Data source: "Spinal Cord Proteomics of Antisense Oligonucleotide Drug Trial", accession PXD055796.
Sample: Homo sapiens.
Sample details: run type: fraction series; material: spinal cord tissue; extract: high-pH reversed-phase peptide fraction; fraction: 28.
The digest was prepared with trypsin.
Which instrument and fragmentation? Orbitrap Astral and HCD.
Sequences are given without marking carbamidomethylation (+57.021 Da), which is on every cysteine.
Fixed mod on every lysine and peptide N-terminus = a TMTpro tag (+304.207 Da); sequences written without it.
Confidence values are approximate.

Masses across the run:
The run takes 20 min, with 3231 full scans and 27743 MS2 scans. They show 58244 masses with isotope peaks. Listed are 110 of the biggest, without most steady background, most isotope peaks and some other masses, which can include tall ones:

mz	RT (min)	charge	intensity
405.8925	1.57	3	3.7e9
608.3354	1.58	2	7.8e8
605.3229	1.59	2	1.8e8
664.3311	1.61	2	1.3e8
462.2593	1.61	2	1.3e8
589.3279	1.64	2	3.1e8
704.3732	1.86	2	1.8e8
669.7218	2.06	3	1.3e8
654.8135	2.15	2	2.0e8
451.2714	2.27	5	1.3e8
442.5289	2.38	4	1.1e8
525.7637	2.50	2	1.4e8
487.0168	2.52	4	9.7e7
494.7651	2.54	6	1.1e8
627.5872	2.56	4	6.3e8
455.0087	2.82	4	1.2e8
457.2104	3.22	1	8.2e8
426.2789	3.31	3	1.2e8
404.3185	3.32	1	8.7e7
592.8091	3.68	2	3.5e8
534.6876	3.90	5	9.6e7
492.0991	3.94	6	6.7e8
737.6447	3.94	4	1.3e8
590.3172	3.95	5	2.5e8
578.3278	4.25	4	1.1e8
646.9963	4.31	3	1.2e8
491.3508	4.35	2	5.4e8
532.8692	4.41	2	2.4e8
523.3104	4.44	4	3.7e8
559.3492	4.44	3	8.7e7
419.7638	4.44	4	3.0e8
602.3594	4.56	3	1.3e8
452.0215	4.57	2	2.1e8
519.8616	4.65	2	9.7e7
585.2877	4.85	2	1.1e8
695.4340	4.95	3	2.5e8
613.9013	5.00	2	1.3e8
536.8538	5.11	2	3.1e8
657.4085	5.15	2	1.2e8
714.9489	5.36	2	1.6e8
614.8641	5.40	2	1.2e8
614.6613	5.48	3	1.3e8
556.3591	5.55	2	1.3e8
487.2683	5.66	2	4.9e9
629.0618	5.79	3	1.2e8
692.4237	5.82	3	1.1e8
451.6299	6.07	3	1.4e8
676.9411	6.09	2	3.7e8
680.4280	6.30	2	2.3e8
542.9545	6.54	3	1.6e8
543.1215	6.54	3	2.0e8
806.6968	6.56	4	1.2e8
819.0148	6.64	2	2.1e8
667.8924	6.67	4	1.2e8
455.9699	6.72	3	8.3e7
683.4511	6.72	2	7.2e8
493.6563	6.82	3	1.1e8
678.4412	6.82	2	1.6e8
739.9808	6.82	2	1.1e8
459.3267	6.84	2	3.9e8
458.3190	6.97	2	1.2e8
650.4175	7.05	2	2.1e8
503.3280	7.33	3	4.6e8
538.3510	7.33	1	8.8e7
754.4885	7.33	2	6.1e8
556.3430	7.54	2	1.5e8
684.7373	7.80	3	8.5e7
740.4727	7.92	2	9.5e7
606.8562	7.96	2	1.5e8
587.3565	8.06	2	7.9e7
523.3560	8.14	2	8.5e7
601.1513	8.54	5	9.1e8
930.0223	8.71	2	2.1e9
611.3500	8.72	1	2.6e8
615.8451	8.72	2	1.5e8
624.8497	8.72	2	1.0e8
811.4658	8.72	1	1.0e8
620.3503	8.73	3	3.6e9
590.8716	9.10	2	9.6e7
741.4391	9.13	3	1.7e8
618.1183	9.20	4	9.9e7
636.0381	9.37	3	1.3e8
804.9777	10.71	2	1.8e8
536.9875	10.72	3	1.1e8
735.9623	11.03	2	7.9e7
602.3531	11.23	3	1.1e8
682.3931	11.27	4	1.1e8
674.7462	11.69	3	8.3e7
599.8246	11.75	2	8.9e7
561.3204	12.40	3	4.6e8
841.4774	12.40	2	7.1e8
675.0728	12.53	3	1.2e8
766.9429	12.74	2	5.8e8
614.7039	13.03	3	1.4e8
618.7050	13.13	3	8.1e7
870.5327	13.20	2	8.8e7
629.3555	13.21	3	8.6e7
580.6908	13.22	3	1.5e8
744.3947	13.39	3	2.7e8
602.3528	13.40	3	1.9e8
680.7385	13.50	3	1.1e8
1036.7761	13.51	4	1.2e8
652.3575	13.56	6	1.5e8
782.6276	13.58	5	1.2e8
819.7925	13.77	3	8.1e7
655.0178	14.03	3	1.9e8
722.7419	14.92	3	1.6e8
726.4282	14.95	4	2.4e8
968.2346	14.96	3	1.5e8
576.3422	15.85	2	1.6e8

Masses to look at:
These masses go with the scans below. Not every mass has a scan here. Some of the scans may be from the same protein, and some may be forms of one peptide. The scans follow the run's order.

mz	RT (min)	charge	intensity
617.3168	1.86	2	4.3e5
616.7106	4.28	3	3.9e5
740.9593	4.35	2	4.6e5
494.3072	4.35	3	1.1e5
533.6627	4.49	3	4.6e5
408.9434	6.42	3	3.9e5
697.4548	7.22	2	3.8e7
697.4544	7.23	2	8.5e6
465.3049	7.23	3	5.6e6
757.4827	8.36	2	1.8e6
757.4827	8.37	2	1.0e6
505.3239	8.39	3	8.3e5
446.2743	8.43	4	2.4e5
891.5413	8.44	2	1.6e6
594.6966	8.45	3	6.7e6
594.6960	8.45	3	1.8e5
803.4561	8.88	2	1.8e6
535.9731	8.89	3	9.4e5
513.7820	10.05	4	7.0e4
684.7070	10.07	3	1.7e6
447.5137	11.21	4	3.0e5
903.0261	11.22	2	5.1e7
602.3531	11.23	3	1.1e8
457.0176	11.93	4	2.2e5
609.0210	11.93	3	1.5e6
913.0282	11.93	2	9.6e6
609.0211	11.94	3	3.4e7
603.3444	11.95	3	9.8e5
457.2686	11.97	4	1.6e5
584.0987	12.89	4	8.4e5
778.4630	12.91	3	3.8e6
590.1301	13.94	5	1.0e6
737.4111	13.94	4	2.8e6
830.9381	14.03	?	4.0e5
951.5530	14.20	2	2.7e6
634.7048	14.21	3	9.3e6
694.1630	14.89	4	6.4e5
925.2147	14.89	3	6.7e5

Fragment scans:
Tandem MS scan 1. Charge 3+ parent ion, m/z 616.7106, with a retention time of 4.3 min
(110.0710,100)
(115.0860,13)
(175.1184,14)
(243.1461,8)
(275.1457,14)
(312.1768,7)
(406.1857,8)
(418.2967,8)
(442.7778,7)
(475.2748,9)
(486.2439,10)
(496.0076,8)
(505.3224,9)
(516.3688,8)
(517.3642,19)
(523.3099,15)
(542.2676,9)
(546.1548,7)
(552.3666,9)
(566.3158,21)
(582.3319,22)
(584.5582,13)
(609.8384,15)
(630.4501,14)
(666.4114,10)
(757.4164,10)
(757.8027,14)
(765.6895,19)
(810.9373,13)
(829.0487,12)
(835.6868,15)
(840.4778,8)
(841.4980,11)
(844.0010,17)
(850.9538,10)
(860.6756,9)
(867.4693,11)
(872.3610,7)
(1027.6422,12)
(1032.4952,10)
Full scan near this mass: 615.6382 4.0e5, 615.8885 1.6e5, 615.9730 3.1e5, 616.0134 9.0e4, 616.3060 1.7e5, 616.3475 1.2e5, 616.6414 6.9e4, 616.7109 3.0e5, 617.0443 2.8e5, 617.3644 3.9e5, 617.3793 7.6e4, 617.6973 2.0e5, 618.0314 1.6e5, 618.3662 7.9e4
Top hit: IVLGGTTVHNTK, very likely
From: Vacuolar protein sorting-associated protein 45 (VPS45, Q9NRW7)
Peak labels: 110.0710: imm H, 418.2967: b1, 517.3642: b2, 552.3666: y2, 609.8384: y9^2, 630.4501: b3, 666.4114: y3, 1027.6422: b8-18

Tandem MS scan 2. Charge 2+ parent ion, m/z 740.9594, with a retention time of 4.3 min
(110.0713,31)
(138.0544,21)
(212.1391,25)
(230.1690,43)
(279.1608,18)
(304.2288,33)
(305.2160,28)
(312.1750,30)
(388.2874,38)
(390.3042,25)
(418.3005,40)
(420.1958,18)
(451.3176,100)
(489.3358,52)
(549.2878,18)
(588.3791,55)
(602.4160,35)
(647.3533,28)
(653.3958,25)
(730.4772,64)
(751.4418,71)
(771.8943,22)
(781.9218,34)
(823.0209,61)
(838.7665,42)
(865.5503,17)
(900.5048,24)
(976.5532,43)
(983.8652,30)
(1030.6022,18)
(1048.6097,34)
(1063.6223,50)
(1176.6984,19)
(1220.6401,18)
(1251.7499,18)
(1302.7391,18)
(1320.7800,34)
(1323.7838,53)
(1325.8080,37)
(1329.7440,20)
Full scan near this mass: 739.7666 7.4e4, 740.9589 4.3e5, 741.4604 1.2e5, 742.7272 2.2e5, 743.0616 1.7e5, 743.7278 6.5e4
Top hit: IALQYHK, near certain
From: Trans-3-hydroxy-L-proline dehydratase (L3HYPDH, Q96EM0)
Peak labels: 110.0713: imm H, 305.2160: tag ion, 390.3042: a1, 418.3005: b1, 451.3176: y1, 489.3358: b2, 588.3791: y2, 602.4160: b3, 730.4772: b4, 751.4418: y3, 1030.6022: b6, 1063.6223: y6

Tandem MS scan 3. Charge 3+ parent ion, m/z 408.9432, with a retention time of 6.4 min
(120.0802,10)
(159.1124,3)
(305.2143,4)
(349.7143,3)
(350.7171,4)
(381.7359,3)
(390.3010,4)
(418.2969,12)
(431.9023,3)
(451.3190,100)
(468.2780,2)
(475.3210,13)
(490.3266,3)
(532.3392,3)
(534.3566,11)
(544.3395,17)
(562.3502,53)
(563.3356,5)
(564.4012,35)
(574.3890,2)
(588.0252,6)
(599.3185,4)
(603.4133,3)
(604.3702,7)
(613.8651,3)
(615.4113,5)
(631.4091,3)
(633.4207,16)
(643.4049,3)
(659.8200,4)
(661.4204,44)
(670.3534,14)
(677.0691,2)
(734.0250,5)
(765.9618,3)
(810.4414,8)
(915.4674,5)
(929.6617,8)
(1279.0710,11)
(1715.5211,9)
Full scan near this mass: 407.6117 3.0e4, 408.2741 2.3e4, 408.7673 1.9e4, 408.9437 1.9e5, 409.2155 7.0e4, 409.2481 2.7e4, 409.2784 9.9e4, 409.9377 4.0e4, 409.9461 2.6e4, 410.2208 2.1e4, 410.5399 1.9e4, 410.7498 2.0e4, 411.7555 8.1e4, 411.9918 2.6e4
Top hit: no peptide assigned

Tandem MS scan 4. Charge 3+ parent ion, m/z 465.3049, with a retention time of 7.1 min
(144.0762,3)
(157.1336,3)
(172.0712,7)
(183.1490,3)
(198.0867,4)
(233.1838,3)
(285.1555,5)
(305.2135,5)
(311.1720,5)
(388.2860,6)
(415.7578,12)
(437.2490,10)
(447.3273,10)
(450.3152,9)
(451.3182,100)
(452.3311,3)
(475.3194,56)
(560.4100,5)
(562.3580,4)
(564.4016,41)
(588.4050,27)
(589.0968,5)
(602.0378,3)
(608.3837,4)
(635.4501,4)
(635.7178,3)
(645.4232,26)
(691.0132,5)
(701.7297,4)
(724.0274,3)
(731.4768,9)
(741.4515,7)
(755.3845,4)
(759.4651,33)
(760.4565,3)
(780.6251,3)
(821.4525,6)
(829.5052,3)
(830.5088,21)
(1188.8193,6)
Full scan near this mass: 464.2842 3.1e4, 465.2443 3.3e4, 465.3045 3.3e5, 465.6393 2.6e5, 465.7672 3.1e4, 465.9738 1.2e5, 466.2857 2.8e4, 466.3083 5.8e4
Top hit: GILGNAIK, near certain
From: Phospholipid hydroperoxide glutathione peroxidase GPX4 (GPX4, P36969)
Peak labels: 144.0762: internal-GN-28, 172.0712: internal-GN, 285.1555: internal-LGN, 305.2135: tag ion, 447.3273: a2, 451.3182: y1, 475.3194: b2, 560.4100: a3, 564.4016: y2, 588.4050: b3, 645.4232: b4, 731.4768: y4-18, 741.4515: b5-18, 759.4651: b5, 830.5088: b6

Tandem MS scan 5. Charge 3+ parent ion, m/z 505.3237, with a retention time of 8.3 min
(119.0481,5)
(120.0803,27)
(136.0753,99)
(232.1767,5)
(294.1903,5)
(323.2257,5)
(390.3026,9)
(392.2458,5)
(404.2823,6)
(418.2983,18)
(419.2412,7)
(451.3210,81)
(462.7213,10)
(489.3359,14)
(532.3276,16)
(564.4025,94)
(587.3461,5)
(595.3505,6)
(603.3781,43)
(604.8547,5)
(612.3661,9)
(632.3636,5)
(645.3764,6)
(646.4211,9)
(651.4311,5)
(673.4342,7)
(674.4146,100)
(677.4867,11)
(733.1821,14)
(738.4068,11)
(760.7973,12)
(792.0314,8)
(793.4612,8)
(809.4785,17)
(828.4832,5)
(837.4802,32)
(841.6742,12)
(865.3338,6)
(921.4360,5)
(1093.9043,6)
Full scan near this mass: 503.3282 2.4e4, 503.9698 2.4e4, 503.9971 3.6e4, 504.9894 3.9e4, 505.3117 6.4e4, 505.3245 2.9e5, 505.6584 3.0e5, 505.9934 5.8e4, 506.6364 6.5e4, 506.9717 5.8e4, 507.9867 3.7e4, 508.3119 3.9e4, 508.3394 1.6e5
Top hit: IANAYIIK, near certain
From: Regulator of microtubule dynamics protein 1 (RMDN1, Q96DB5)
Peak labels: 136.0753: imm Y, 390.3026: a1, 418.2983: b1, 451.3210: y1, 489.3359: b2, 564.4025: y2, 603.3781: b3, 646.4211: a4, 674.4146: b4, 677.4867: y3, 809.4785: a5, 837.4802: b5

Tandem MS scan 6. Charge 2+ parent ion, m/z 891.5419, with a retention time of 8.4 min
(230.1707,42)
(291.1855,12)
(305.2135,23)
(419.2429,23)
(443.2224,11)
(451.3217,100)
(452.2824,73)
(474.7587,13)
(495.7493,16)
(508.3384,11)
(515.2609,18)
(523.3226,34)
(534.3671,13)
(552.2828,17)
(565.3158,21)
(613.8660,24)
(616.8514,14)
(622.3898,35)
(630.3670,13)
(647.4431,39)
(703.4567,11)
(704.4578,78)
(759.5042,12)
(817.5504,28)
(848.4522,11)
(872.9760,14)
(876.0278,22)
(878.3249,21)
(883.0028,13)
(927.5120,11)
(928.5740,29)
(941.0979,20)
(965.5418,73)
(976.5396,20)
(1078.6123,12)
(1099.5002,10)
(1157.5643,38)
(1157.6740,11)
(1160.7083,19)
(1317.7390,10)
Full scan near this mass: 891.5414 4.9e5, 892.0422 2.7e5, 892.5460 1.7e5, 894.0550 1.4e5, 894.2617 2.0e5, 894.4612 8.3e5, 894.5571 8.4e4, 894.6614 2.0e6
Top hit: FAVTNQIGPVK, near certain
From: Nidogen-2 (NID2, Q14112)
Peak labels: 305.2135: tag ion, 451.3217: y1, 452.2824: b1, 523.3226: b2, 622.3898: b3, 647.4431: y3, 817.5504: y5, 928.5740: y6-17, 965.5418: b6, 1160.7083: y8

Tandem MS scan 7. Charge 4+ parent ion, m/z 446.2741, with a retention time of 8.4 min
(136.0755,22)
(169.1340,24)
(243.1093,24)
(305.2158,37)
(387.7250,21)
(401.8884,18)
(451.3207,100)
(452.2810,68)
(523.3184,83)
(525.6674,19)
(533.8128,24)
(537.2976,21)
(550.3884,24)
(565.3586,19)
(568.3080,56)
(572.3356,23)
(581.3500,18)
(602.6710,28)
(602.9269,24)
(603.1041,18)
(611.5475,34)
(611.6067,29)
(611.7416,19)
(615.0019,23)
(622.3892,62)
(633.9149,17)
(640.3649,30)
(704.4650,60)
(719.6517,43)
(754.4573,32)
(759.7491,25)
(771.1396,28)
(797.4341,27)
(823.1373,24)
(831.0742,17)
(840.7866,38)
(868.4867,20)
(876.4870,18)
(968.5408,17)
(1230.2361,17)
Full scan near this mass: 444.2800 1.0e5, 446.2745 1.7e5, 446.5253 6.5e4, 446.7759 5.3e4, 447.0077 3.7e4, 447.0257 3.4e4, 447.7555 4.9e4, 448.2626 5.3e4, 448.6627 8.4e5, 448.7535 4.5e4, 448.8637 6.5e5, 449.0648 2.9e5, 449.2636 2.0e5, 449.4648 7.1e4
The same neutral mass as scan 6, in a different charge state and at about the same time. Shared peaks include scan 6's b1, b2, b3 and y1.
Top hit: FAVTNQIGPVK, near certain
From: Nidogen-2 (NID2, Q14112)
Peak labels: 305.2158: tag ion, 451.3207: y1, 452.2810: b1, 523.3184: b2, 550.3884: y2, 572.3356: y8-17^2, 622.3892: b3, 704.4650: y4

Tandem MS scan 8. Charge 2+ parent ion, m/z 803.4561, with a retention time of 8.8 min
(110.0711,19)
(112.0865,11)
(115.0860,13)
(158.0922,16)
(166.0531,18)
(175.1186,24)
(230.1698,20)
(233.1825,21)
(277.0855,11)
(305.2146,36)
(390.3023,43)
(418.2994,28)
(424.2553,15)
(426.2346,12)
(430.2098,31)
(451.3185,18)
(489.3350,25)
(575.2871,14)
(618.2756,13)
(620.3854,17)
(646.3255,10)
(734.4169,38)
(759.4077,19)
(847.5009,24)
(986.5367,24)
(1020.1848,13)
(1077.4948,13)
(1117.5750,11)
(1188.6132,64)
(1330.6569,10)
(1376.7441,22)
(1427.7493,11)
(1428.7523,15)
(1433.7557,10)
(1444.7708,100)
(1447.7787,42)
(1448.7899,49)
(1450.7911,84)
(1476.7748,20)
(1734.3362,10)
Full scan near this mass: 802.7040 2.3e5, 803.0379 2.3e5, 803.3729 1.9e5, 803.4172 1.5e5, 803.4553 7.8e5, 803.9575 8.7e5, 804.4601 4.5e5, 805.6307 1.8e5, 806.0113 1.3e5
Top hit: LAMNILAQNASR, near certain
From: 1-phosphatidylinositol 4,5-bisphosphate phosphodiesterase beta-3 (PLCB3, Q01970)
Peak labels: 112.0865: imm R-17, 158.0922: y1-17, 175.1186: y1, 305.2146: tag ion, 390.3023: a1, 418.2994: b1, 430.2098: internal-AMNI, 489.3350: b2, 575.2871: y5, 646.3255: y6, 734.4169: b4, 759.4077: y7, 847.5009: b5, 986.5367: y9, 1117.5750: y10, 1188.6132: y11

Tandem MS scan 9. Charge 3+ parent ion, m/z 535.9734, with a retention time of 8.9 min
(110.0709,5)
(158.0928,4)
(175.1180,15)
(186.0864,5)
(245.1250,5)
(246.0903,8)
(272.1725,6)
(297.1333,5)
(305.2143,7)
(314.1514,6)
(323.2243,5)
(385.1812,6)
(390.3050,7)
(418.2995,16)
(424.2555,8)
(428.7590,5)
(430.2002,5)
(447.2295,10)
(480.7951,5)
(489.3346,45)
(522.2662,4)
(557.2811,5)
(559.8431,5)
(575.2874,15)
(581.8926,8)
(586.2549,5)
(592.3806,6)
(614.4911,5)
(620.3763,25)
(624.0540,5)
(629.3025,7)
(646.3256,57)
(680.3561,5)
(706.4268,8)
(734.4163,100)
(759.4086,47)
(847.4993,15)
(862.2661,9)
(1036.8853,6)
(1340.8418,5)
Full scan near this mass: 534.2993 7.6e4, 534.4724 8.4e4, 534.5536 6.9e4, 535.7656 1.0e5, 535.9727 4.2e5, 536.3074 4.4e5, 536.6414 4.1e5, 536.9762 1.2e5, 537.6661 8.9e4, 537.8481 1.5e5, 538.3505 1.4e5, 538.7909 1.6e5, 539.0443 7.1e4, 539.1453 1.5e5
Same neutral mass as scan 8, at another charge and at about the same time. Shared peaks include that scan's b1, b2, b4, b5, y1, y5, y6 and y7.
Top hit: LAMNILAQNASR, near certain
From: 1-phosphatidylinositol 4,5-bisphosphate phosphodiesterase beta-3 (PLCB3, Q01970)
Peak labels: 158.0928: y1-17, 175.1180: y1, 186.0864: internal-NA, 245.1250: y2-17, 246.0903: internal-MN, 305.2143: tag ion, 385.1812: internal-AQNA, 390.3050: a1, 418.2995: b1, 430.2002: y4-17, 447.2295: y4, 489.3346: b2, 557.2811: y5-18, 575.2874: y5, 592.3806: a3, 620.3763: b3, 629.3025: y6-17, 646.3256: y6, 706.4268: a4, 734.4163: b4, 759.4086: y7, 847.4993: b5

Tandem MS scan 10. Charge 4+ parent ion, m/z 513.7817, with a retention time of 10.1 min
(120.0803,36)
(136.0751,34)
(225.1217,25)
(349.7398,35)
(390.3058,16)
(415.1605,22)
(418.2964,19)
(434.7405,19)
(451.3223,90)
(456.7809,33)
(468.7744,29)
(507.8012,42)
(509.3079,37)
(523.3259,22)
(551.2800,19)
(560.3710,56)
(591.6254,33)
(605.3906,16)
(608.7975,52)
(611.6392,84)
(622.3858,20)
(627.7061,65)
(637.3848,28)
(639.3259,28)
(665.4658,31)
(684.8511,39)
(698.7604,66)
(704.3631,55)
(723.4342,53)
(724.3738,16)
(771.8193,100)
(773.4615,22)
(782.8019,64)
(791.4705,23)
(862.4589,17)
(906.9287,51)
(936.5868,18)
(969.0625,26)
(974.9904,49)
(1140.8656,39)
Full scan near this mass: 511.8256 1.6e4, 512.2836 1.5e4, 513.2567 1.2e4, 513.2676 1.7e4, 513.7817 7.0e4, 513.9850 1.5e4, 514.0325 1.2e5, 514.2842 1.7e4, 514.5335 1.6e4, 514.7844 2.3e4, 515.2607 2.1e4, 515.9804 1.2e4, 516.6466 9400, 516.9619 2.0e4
Top hit: IAAYLQSDQFCK, very likely
From: Glutathione S-transferase Mu 3 (GSTM3, P21266)
Peak labels: 120.0803: imm F, 136.0751: imm Y, 390.3058: a1, 418.2964: b1, 451.3223: y1, 560.3710: b3, 608.7975: y7^2, 723.4342: b4

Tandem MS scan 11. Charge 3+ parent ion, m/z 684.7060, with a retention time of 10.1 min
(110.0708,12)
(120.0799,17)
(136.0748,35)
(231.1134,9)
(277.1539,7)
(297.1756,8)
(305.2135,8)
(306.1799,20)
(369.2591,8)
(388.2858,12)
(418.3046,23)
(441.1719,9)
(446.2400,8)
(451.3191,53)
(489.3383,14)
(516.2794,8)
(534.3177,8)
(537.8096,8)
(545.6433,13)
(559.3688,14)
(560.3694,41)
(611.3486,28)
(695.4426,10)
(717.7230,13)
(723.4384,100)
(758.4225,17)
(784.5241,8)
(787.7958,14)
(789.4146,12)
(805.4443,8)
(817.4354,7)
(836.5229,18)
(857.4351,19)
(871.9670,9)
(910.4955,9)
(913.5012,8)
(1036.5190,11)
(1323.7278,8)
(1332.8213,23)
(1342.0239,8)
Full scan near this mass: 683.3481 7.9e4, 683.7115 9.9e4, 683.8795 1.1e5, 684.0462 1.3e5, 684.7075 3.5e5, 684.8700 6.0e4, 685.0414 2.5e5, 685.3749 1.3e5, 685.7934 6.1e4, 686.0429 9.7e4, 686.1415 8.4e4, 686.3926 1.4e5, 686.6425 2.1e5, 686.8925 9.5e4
The same neutral mass as scan 10, in a different charge state and at about the same time. The peaks in common include scan 10's b1, b3, b4 and y1.
Top hit: IAAYLQSDQFCK, near certain
From: Glutathione S-transferase Mu 3 (GSTM3, P21266)
Peak labels: 120.0799: imm F, 136.0748: imm Y, 277.1539: internal-YL, 305.2135: tag ion, 306.1799: y2^2, 418.3046: b1, 451.3191: y1, 489.3383: b2, 560.3694: b3, 611.3486: y2, 695.4426: a4, 723.4384: b4, 758.4225: y3, 836.5229: b5

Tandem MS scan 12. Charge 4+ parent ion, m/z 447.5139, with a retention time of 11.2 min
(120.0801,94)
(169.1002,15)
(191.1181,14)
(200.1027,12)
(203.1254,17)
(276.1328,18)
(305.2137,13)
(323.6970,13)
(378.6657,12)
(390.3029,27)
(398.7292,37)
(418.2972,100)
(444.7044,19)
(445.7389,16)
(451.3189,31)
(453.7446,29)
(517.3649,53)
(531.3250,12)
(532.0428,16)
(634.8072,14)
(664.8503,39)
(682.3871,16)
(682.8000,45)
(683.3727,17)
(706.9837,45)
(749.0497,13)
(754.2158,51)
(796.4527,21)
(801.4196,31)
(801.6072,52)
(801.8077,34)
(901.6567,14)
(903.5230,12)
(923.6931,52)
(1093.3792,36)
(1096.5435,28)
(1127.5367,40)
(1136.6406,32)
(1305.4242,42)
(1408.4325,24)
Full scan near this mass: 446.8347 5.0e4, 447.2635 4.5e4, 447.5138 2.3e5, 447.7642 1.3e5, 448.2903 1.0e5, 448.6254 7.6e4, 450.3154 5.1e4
Top hit: LVQAFQFT[-18.0106]DK, long shot or LVQAFQFTD[-18.0106]K, long shot
The doubt is over which residue is modified.
From: Peroxiredoxin-1 (PRDX1, Q06830), if the peptide is right
Peak labels, assuming the first: 120.0801: imm F, 305.2137: tag ion, 390.3029: a1, 398.7292: y4^2, 418.2972: b1, 451.3189: y1, 517.3649: b2, 796.4527: y4

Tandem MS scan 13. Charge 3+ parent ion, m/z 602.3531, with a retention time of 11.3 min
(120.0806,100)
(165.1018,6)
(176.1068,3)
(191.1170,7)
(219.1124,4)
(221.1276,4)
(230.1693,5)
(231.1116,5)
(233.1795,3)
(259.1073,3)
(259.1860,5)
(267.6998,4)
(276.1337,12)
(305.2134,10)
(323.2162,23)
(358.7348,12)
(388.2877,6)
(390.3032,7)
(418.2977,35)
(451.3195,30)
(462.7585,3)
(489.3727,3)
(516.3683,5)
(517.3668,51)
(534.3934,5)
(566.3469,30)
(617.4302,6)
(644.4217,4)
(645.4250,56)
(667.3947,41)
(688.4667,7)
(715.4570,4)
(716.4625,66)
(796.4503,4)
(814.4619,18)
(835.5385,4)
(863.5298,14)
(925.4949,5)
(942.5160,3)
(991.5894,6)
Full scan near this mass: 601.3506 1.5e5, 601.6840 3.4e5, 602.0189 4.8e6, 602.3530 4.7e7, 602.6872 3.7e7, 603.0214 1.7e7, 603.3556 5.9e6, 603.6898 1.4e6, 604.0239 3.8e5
Top hit: LVQAFQFTDK, near certain
From: Peroxiredoxin-1 (PRDX1, Q06830)
Peak labels: 120.0806: imm F, 191.1170: internal-AF-28, 219.1124: internal-AF, 276.1337: internal-FQ, 305.2134: tag ion, 390.3032: a1, 418.2977: b1, 451.3195: y1, 462.7585: y5-18^2, 489.3727: a2, 517.3668: b2, 566.3469: y2, 617.4302: a3, 645.4250: b3, 667.3947: y3, 688.4667: a4, 716.4625: b4, 796.4503: y4-18, 814.4619: y4, 835.5385: a5, 863.5298: b5, 925.4949: y5-17, 942.5160: y5, 991.5894: b6

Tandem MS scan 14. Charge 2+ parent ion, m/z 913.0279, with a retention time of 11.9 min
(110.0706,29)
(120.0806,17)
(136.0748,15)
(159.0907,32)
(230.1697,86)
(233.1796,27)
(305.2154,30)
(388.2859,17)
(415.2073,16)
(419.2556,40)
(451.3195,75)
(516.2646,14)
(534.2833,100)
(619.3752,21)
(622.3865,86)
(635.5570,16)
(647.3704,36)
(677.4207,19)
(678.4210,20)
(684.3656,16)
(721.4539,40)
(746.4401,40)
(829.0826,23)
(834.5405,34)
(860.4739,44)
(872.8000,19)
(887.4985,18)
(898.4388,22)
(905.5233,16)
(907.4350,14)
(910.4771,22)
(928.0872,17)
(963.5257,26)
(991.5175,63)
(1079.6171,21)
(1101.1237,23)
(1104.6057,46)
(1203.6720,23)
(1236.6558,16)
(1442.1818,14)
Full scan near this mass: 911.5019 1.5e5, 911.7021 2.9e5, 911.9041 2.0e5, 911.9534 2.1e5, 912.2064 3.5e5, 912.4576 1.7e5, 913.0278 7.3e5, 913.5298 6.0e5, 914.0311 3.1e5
Top hit: NDIVNMLVGNK, near certain
From: Ras-related protein Rab-18 (RAB18, Q9NP72)
Peak labels: 305.2154: tag ion, 419.2556: b1, 451.3195: y1, 516.2646: b2-18, 534.2833: b2, 619.3752: a3, 622.3865: y3, 647.3704: b3, 721.4539: y4, 746.4401: b4, 834.5405: y5, 860.4739: b5, 963.5257: a6, 991.5175: b6, 1079.6171: y7, 1104.6057: b7, 1203.6720: b8

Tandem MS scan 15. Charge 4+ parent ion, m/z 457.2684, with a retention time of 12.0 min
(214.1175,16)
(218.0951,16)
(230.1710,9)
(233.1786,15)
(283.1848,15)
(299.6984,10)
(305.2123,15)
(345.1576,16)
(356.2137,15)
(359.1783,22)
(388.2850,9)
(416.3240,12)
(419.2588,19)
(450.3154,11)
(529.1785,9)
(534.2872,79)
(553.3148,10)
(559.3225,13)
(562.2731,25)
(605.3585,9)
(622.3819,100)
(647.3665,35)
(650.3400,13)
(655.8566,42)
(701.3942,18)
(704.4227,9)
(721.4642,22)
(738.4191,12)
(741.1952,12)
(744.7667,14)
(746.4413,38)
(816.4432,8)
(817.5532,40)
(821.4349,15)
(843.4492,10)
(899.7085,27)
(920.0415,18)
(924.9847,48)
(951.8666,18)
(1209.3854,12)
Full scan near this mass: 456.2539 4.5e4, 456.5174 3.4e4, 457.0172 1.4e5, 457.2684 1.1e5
Top hit: NDIVNMLVGNK via the M+1 peak, near certain
From: Ras-related protein Rab-18 (RAB18, Q9NP72)
Peak labels: 283.1848: y2^2, 345.1576: internal-VNM, 359.1783: internal-NML, 419.2588: b1, 534.2872: b2, 605.3585: y3-17, 622.3819: y3, 647.3665: b3, 704.4227: y4-17, 721.4642: y4, 746.4413: b4, 843.4492: b5-17

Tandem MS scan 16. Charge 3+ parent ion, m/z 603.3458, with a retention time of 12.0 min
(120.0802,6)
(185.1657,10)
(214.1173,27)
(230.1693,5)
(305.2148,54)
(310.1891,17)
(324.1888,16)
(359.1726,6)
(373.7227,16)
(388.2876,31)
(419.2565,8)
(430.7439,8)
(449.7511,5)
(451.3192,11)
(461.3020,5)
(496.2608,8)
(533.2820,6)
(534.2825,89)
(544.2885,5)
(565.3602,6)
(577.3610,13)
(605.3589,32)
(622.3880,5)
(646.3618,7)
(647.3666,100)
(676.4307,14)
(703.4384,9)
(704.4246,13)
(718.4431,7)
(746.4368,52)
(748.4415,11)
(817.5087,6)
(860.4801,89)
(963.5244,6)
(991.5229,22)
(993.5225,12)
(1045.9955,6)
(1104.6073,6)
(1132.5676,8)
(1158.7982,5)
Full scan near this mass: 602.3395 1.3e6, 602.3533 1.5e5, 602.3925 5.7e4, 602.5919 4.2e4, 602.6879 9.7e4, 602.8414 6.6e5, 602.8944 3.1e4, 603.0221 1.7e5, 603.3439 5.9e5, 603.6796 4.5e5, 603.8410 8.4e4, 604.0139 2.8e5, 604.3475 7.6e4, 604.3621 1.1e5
Top hit: no reliable match

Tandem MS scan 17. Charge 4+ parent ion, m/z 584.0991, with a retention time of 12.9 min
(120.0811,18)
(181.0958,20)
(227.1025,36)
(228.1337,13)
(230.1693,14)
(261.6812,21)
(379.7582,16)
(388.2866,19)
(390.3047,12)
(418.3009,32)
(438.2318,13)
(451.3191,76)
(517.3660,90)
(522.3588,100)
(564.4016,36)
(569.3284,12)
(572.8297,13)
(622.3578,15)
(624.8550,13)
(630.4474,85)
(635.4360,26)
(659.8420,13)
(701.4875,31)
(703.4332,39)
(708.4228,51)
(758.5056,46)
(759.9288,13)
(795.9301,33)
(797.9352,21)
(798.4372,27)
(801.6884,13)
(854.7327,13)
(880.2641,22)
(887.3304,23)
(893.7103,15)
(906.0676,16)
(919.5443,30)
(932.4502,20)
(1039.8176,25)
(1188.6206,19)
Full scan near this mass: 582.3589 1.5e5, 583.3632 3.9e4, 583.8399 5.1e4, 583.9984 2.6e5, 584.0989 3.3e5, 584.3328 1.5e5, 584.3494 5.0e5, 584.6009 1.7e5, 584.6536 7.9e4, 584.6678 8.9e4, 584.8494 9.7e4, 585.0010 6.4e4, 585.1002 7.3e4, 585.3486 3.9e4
Top hit: IVLAGCPEVSGPTLLAK, near certain
From: Trans-3-hydroxy-L-proline dehydratase (L3HYPDH, Q96EM0)
Peak labels: 227.1025: internal-PE, 261.6812: y2^2, 390.3047: a1, 418.3009: b1, 451.3191: y1, 517.3660: b2, 522.3588: y2, 630.4474: b3, 635.4360: y3, 701.4875: b4, 708.4228: y11^2, 758.5056: b5

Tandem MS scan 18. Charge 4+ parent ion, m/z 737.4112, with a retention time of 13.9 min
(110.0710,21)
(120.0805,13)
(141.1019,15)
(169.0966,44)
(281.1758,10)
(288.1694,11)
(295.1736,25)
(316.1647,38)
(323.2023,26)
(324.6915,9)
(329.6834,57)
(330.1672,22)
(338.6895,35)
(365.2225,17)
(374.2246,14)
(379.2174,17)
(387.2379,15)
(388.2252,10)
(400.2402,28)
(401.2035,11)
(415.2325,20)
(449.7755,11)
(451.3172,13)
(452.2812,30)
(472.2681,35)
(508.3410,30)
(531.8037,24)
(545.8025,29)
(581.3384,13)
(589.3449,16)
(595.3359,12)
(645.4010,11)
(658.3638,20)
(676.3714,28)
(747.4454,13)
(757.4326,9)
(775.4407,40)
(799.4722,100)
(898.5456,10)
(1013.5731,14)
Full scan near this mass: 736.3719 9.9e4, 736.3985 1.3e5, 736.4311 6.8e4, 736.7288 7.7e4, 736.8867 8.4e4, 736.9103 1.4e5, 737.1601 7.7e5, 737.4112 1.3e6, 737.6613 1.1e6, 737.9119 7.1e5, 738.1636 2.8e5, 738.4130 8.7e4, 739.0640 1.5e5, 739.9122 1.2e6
Top hit: FHSVPAFVLATDLMVDVPGHGK via the M+1 peak, near certain
From: Trans-3-hydroxy-L-proline dehydratase (L3HYPDH, Q96EM0)
Peak labels: 110.0710: imm H, 120.0805: imm F, 141.1019: internal-PA-28, 169.0966: internal-PA, 295.1736: b2^2, 316.1647: internal-PAF, 323.2023: y3^2, 329.6834: b3-18^2, 330.1672: internal-TDL, 338.6895: b3^2, 379.2174: b4-18^2, 388.2252: b4^2, 400.2402: y5^2, 401.2035: internal-LATD, 415.2325: y9^3, 449.7755: y6^2, 451.3172: y1, 452.2812: b1, 472.2681: b6^2, 508.3410: y2, 545.8025: b7^2, 589.3449: b2, 595.3359: b8^2, 645.4010: y3, 658.3638: b3-18, 676.3714: b3, 747.4454: a4, 775.4407: b4, 799.4722: y5, 898.5456: y6, 1013.5731: y7

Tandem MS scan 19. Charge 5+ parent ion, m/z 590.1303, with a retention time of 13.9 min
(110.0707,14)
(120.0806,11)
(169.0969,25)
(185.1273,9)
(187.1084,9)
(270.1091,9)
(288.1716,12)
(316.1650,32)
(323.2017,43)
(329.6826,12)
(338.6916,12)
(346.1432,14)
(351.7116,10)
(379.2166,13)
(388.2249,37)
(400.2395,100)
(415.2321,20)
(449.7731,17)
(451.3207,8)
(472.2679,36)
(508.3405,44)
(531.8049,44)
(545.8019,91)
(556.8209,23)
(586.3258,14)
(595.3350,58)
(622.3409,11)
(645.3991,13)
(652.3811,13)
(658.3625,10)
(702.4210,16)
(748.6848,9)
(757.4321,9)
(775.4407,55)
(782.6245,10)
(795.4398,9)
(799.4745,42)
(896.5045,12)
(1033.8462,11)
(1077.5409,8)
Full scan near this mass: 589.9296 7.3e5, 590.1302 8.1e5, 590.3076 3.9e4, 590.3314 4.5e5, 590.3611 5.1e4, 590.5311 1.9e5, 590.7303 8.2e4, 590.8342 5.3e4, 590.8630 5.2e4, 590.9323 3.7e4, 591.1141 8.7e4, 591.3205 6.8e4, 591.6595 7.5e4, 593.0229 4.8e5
Top hit: FHSVPAFVLATDLMVDVPGHGK via the M+1 peak, near certain
From: Trans-3-hydroxy-L-proline dehydratase (L3HYPDH, Q96EM0)
Peak labels: 110.0707: imm H, 120.0806: imm F, 169.0969: internal-PA, 185.1273: internal-LA, 187.1084: internal-SV, 316.1650: internal-PAF, 323.2017: y3^2, 329.6826: b3-18^2, 338.6916: b3^2, 346.1432: internal-MVD, 351.7116: y4^2, 379.2166: b4-18^2, 388.2249: b4^2, 400.2395: y5^2, 415.2321: y9^3, 449.7731: y6^2, 451.3207: y1, 472.2679: b6^2, 508.3405: y2, 545.8019: b7^2, 556.8209: y8^2, 586.3258: y14^3, 595.3350: b8^2, 622.3409: y9^2, 645.3991: y3, 658.3625: b3-18, 702.4210: y4, 757.4321: y19^3, 775.4407: b4, 795.4398: b12^2, 799.4745: y5

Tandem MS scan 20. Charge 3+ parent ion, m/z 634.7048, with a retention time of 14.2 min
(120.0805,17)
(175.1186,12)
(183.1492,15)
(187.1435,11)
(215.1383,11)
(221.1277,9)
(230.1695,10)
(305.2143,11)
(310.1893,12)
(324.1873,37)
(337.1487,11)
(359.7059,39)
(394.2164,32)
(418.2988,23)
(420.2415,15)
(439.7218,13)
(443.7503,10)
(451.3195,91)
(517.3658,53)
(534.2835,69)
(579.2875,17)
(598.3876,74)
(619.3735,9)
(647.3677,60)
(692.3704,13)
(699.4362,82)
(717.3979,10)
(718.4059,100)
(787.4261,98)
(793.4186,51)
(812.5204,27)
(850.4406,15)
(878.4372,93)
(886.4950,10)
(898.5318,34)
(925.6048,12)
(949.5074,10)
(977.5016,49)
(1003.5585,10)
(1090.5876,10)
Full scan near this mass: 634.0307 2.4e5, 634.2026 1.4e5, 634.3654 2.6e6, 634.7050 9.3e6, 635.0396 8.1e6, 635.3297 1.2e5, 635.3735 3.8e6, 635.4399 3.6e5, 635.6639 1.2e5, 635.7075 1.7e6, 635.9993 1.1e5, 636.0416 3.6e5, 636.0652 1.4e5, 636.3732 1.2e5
Top hit: DNIACVILTFK, near certain
From: Glucose-6-phosphate 1-dehydrogenase (G6PD, P11413)
Peak labels: 120.0805: imm F, 187.1435: internal-LT-28, 215.1383: internal-LT, 305.2143: tag ion, 420.2415: b1, 451.3195: y1, 534.2835: b2, 598.3876: y2, 619.3735: a3, 647.3677: b3, 699.4362: y3, 718.4059: b4, 812.5204: y4, 850.4406: a5, 878.4372: b5, 925.6048: y5, 949.5074: a6, 977.5016: b6, 1090.5876: b7

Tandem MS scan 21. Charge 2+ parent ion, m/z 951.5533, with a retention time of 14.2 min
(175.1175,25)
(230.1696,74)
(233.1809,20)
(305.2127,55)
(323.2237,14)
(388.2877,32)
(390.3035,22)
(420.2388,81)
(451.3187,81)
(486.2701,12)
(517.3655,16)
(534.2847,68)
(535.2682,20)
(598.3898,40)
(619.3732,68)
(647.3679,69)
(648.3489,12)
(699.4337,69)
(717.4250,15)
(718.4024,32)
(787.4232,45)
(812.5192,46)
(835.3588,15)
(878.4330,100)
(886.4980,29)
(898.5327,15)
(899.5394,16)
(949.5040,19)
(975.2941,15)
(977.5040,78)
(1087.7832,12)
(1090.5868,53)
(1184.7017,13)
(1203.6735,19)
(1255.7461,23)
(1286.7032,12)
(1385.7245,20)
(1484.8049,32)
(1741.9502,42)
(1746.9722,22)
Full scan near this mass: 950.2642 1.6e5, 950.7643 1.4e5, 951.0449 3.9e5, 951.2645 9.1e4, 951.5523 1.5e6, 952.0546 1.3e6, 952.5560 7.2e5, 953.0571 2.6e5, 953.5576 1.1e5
Same neutral mass as scan 20, in a different charge state and at about the same time. Recurring here: that scan's b4, b5, b6, b7, y1, y2, y3 and y4.
Top hit: DNIACVILTFK, near certain
From: Glucose-6-phosphate 1-dehydrogenase (G6PD, P11413)
Peak labels: 305.2127: tag ion, 420.2388: b1, 451.3187: y1, 486.2701: internal-CVIL, 534.2847: b2, 598.3898: y2, 619.3732: a3, 647.3679: b3, 699.4337: y3, 718.4024: b4, 812.5192: y4, 878.4330: b5, 949.5040: a6, 977.5040: b6, 1090.5868: b7, 1184.7017: y7, 1203.6735: b8, 1255.7461: y8, 1286.7032: b9-18

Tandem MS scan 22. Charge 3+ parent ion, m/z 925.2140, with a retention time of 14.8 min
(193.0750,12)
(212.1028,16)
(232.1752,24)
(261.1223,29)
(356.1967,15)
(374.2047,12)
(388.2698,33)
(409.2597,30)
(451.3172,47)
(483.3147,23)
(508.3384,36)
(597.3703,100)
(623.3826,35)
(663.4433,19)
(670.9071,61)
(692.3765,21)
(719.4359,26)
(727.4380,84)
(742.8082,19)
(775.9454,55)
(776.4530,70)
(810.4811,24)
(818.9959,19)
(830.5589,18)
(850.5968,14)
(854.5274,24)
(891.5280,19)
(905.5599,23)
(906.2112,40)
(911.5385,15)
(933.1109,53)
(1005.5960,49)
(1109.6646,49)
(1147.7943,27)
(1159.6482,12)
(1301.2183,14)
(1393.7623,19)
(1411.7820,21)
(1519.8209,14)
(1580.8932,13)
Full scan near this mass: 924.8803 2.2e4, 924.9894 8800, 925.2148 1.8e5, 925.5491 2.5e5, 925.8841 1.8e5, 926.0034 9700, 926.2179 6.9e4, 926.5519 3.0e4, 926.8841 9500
Top hit: KLDLDFPNLPYLLDGK, near certain
From: Glutathione S-transferase Mu 3 (GSTM3, P21266)
Peak labels: 374.2047: internal-LPY, 451.3172: y1, 483.3147: b3^2, 508.3384: y2, 597.3703: b5^2, 670.9071: b6^2, 719.4359: b7^2, 776.4530: b8^2, 850.5968: b2, 1580.8932: y11

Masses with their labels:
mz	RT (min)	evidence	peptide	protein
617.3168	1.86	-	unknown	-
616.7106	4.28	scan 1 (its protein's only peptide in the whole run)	IVLGGTTVHNTK	VPS45 (rests on one peptide)
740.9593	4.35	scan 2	IALQYHK	L3HYPDH
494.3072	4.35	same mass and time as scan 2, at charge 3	IALQYHK	L3HYPDH
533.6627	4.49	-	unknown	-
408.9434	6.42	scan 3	unknown	-
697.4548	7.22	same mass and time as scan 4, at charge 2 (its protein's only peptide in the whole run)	GILGNAIK	GPX4 (rests on one peptide)
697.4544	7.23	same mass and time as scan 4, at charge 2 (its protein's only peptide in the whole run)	GILGNAIK	GPX4 (rests on one peptide)
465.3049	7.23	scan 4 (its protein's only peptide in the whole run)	GILGNAIK	GPX4 (rests on one peptide)
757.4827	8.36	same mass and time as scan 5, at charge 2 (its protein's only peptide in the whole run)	IANAYIIK	RMDN1 (rests on one peptide)
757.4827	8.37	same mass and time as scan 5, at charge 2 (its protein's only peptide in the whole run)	IANAYIIK	RMDN1 (rests on one peptide)
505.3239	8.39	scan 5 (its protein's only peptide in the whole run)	IANAYIIK	RMDN1 (rests on one peptide)
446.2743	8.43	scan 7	FAVTNQIGPVK	NID2
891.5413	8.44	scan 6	FAVTNQIGPVK	NID2
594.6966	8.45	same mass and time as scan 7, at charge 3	FAVTNQIGPVK	NID2
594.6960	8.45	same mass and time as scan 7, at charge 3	FAVTNQIGPVK	NID2
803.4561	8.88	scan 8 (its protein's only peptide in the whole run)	LAMNILAQNASR	PLCB3 (rests on one peptide)
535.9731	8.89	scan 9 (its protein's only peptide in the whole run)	LAMNILAQNASR	PLCB3 (rests on one peptide)
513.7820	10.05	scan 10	IAAYLQSDQFCK	GSTM3
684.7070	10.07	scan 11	IAAYLQSDQFCK	GSTM3
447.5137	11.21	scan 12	LVQAFQFT[-18.0106]DK (only a guess)	PRDX1, if the peptide is right
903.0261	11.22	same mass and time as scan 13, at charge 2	LVQAFQFTDK	PRDX1
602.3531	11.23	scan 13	LVQAFQFTDK	PRDX1
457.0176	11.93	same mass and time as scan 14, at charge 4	NDIVNMLVGNK	RAB18
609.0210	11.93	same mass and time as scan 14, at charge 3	NDIVNMLVGNK	RAB18
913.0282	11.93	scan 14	NDIVNMLVGNK	RAB18
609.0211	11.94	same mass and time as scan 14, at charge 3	NDIVNMLVGNK	RAB18
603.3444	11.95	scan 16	unknown	-
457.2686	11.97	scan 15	NDIVNMLVGNK via the M+1 peak	RAB18
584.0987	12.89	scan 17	IVLAGCPEVSGPTLLAK	L3HYPDH
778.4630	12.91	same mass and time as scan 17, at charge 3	IVLAGCPEVSGPTLLAK	L3HYPDH
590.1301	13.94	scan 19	FHSVPAFVLATDLMVDVPGHGK via the M+1 peak	L3HYPDH
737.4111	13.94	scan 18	FHSVPAFVLATDLMVDVPGHGK via the M+1 peak	L3HYPDH
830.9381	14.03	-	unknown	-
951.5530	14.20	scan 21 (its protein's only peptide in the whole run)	DNIACVILTFK	G6PD (rests on one peptide)
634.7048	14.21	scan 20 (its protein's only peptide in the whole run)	DNIACVILTFK	G6PD (rests on one peptide)
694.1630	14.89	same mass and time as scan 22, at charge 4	KLDLDFPNLPYLLDGK	GSTM3
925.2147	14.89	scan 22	KLDLDFPNLPYLLDGK	GSTM3

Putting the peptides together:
- Scans 2, 17, 18 and 19: 3 peptides of Trans-3-hydroxy-L-proline dehydratase (L3HYPDH, Q96EM0). These scans cover residues 34-50, 159-180 and 281-287 of its 354 residues.
- Scans 10, 11 and 22: 2 peptides of Glutathione S-transferase Mu 3 (GSTM3, P21266). These scans cover residues 56-71 and 198-209 of its 225 residues.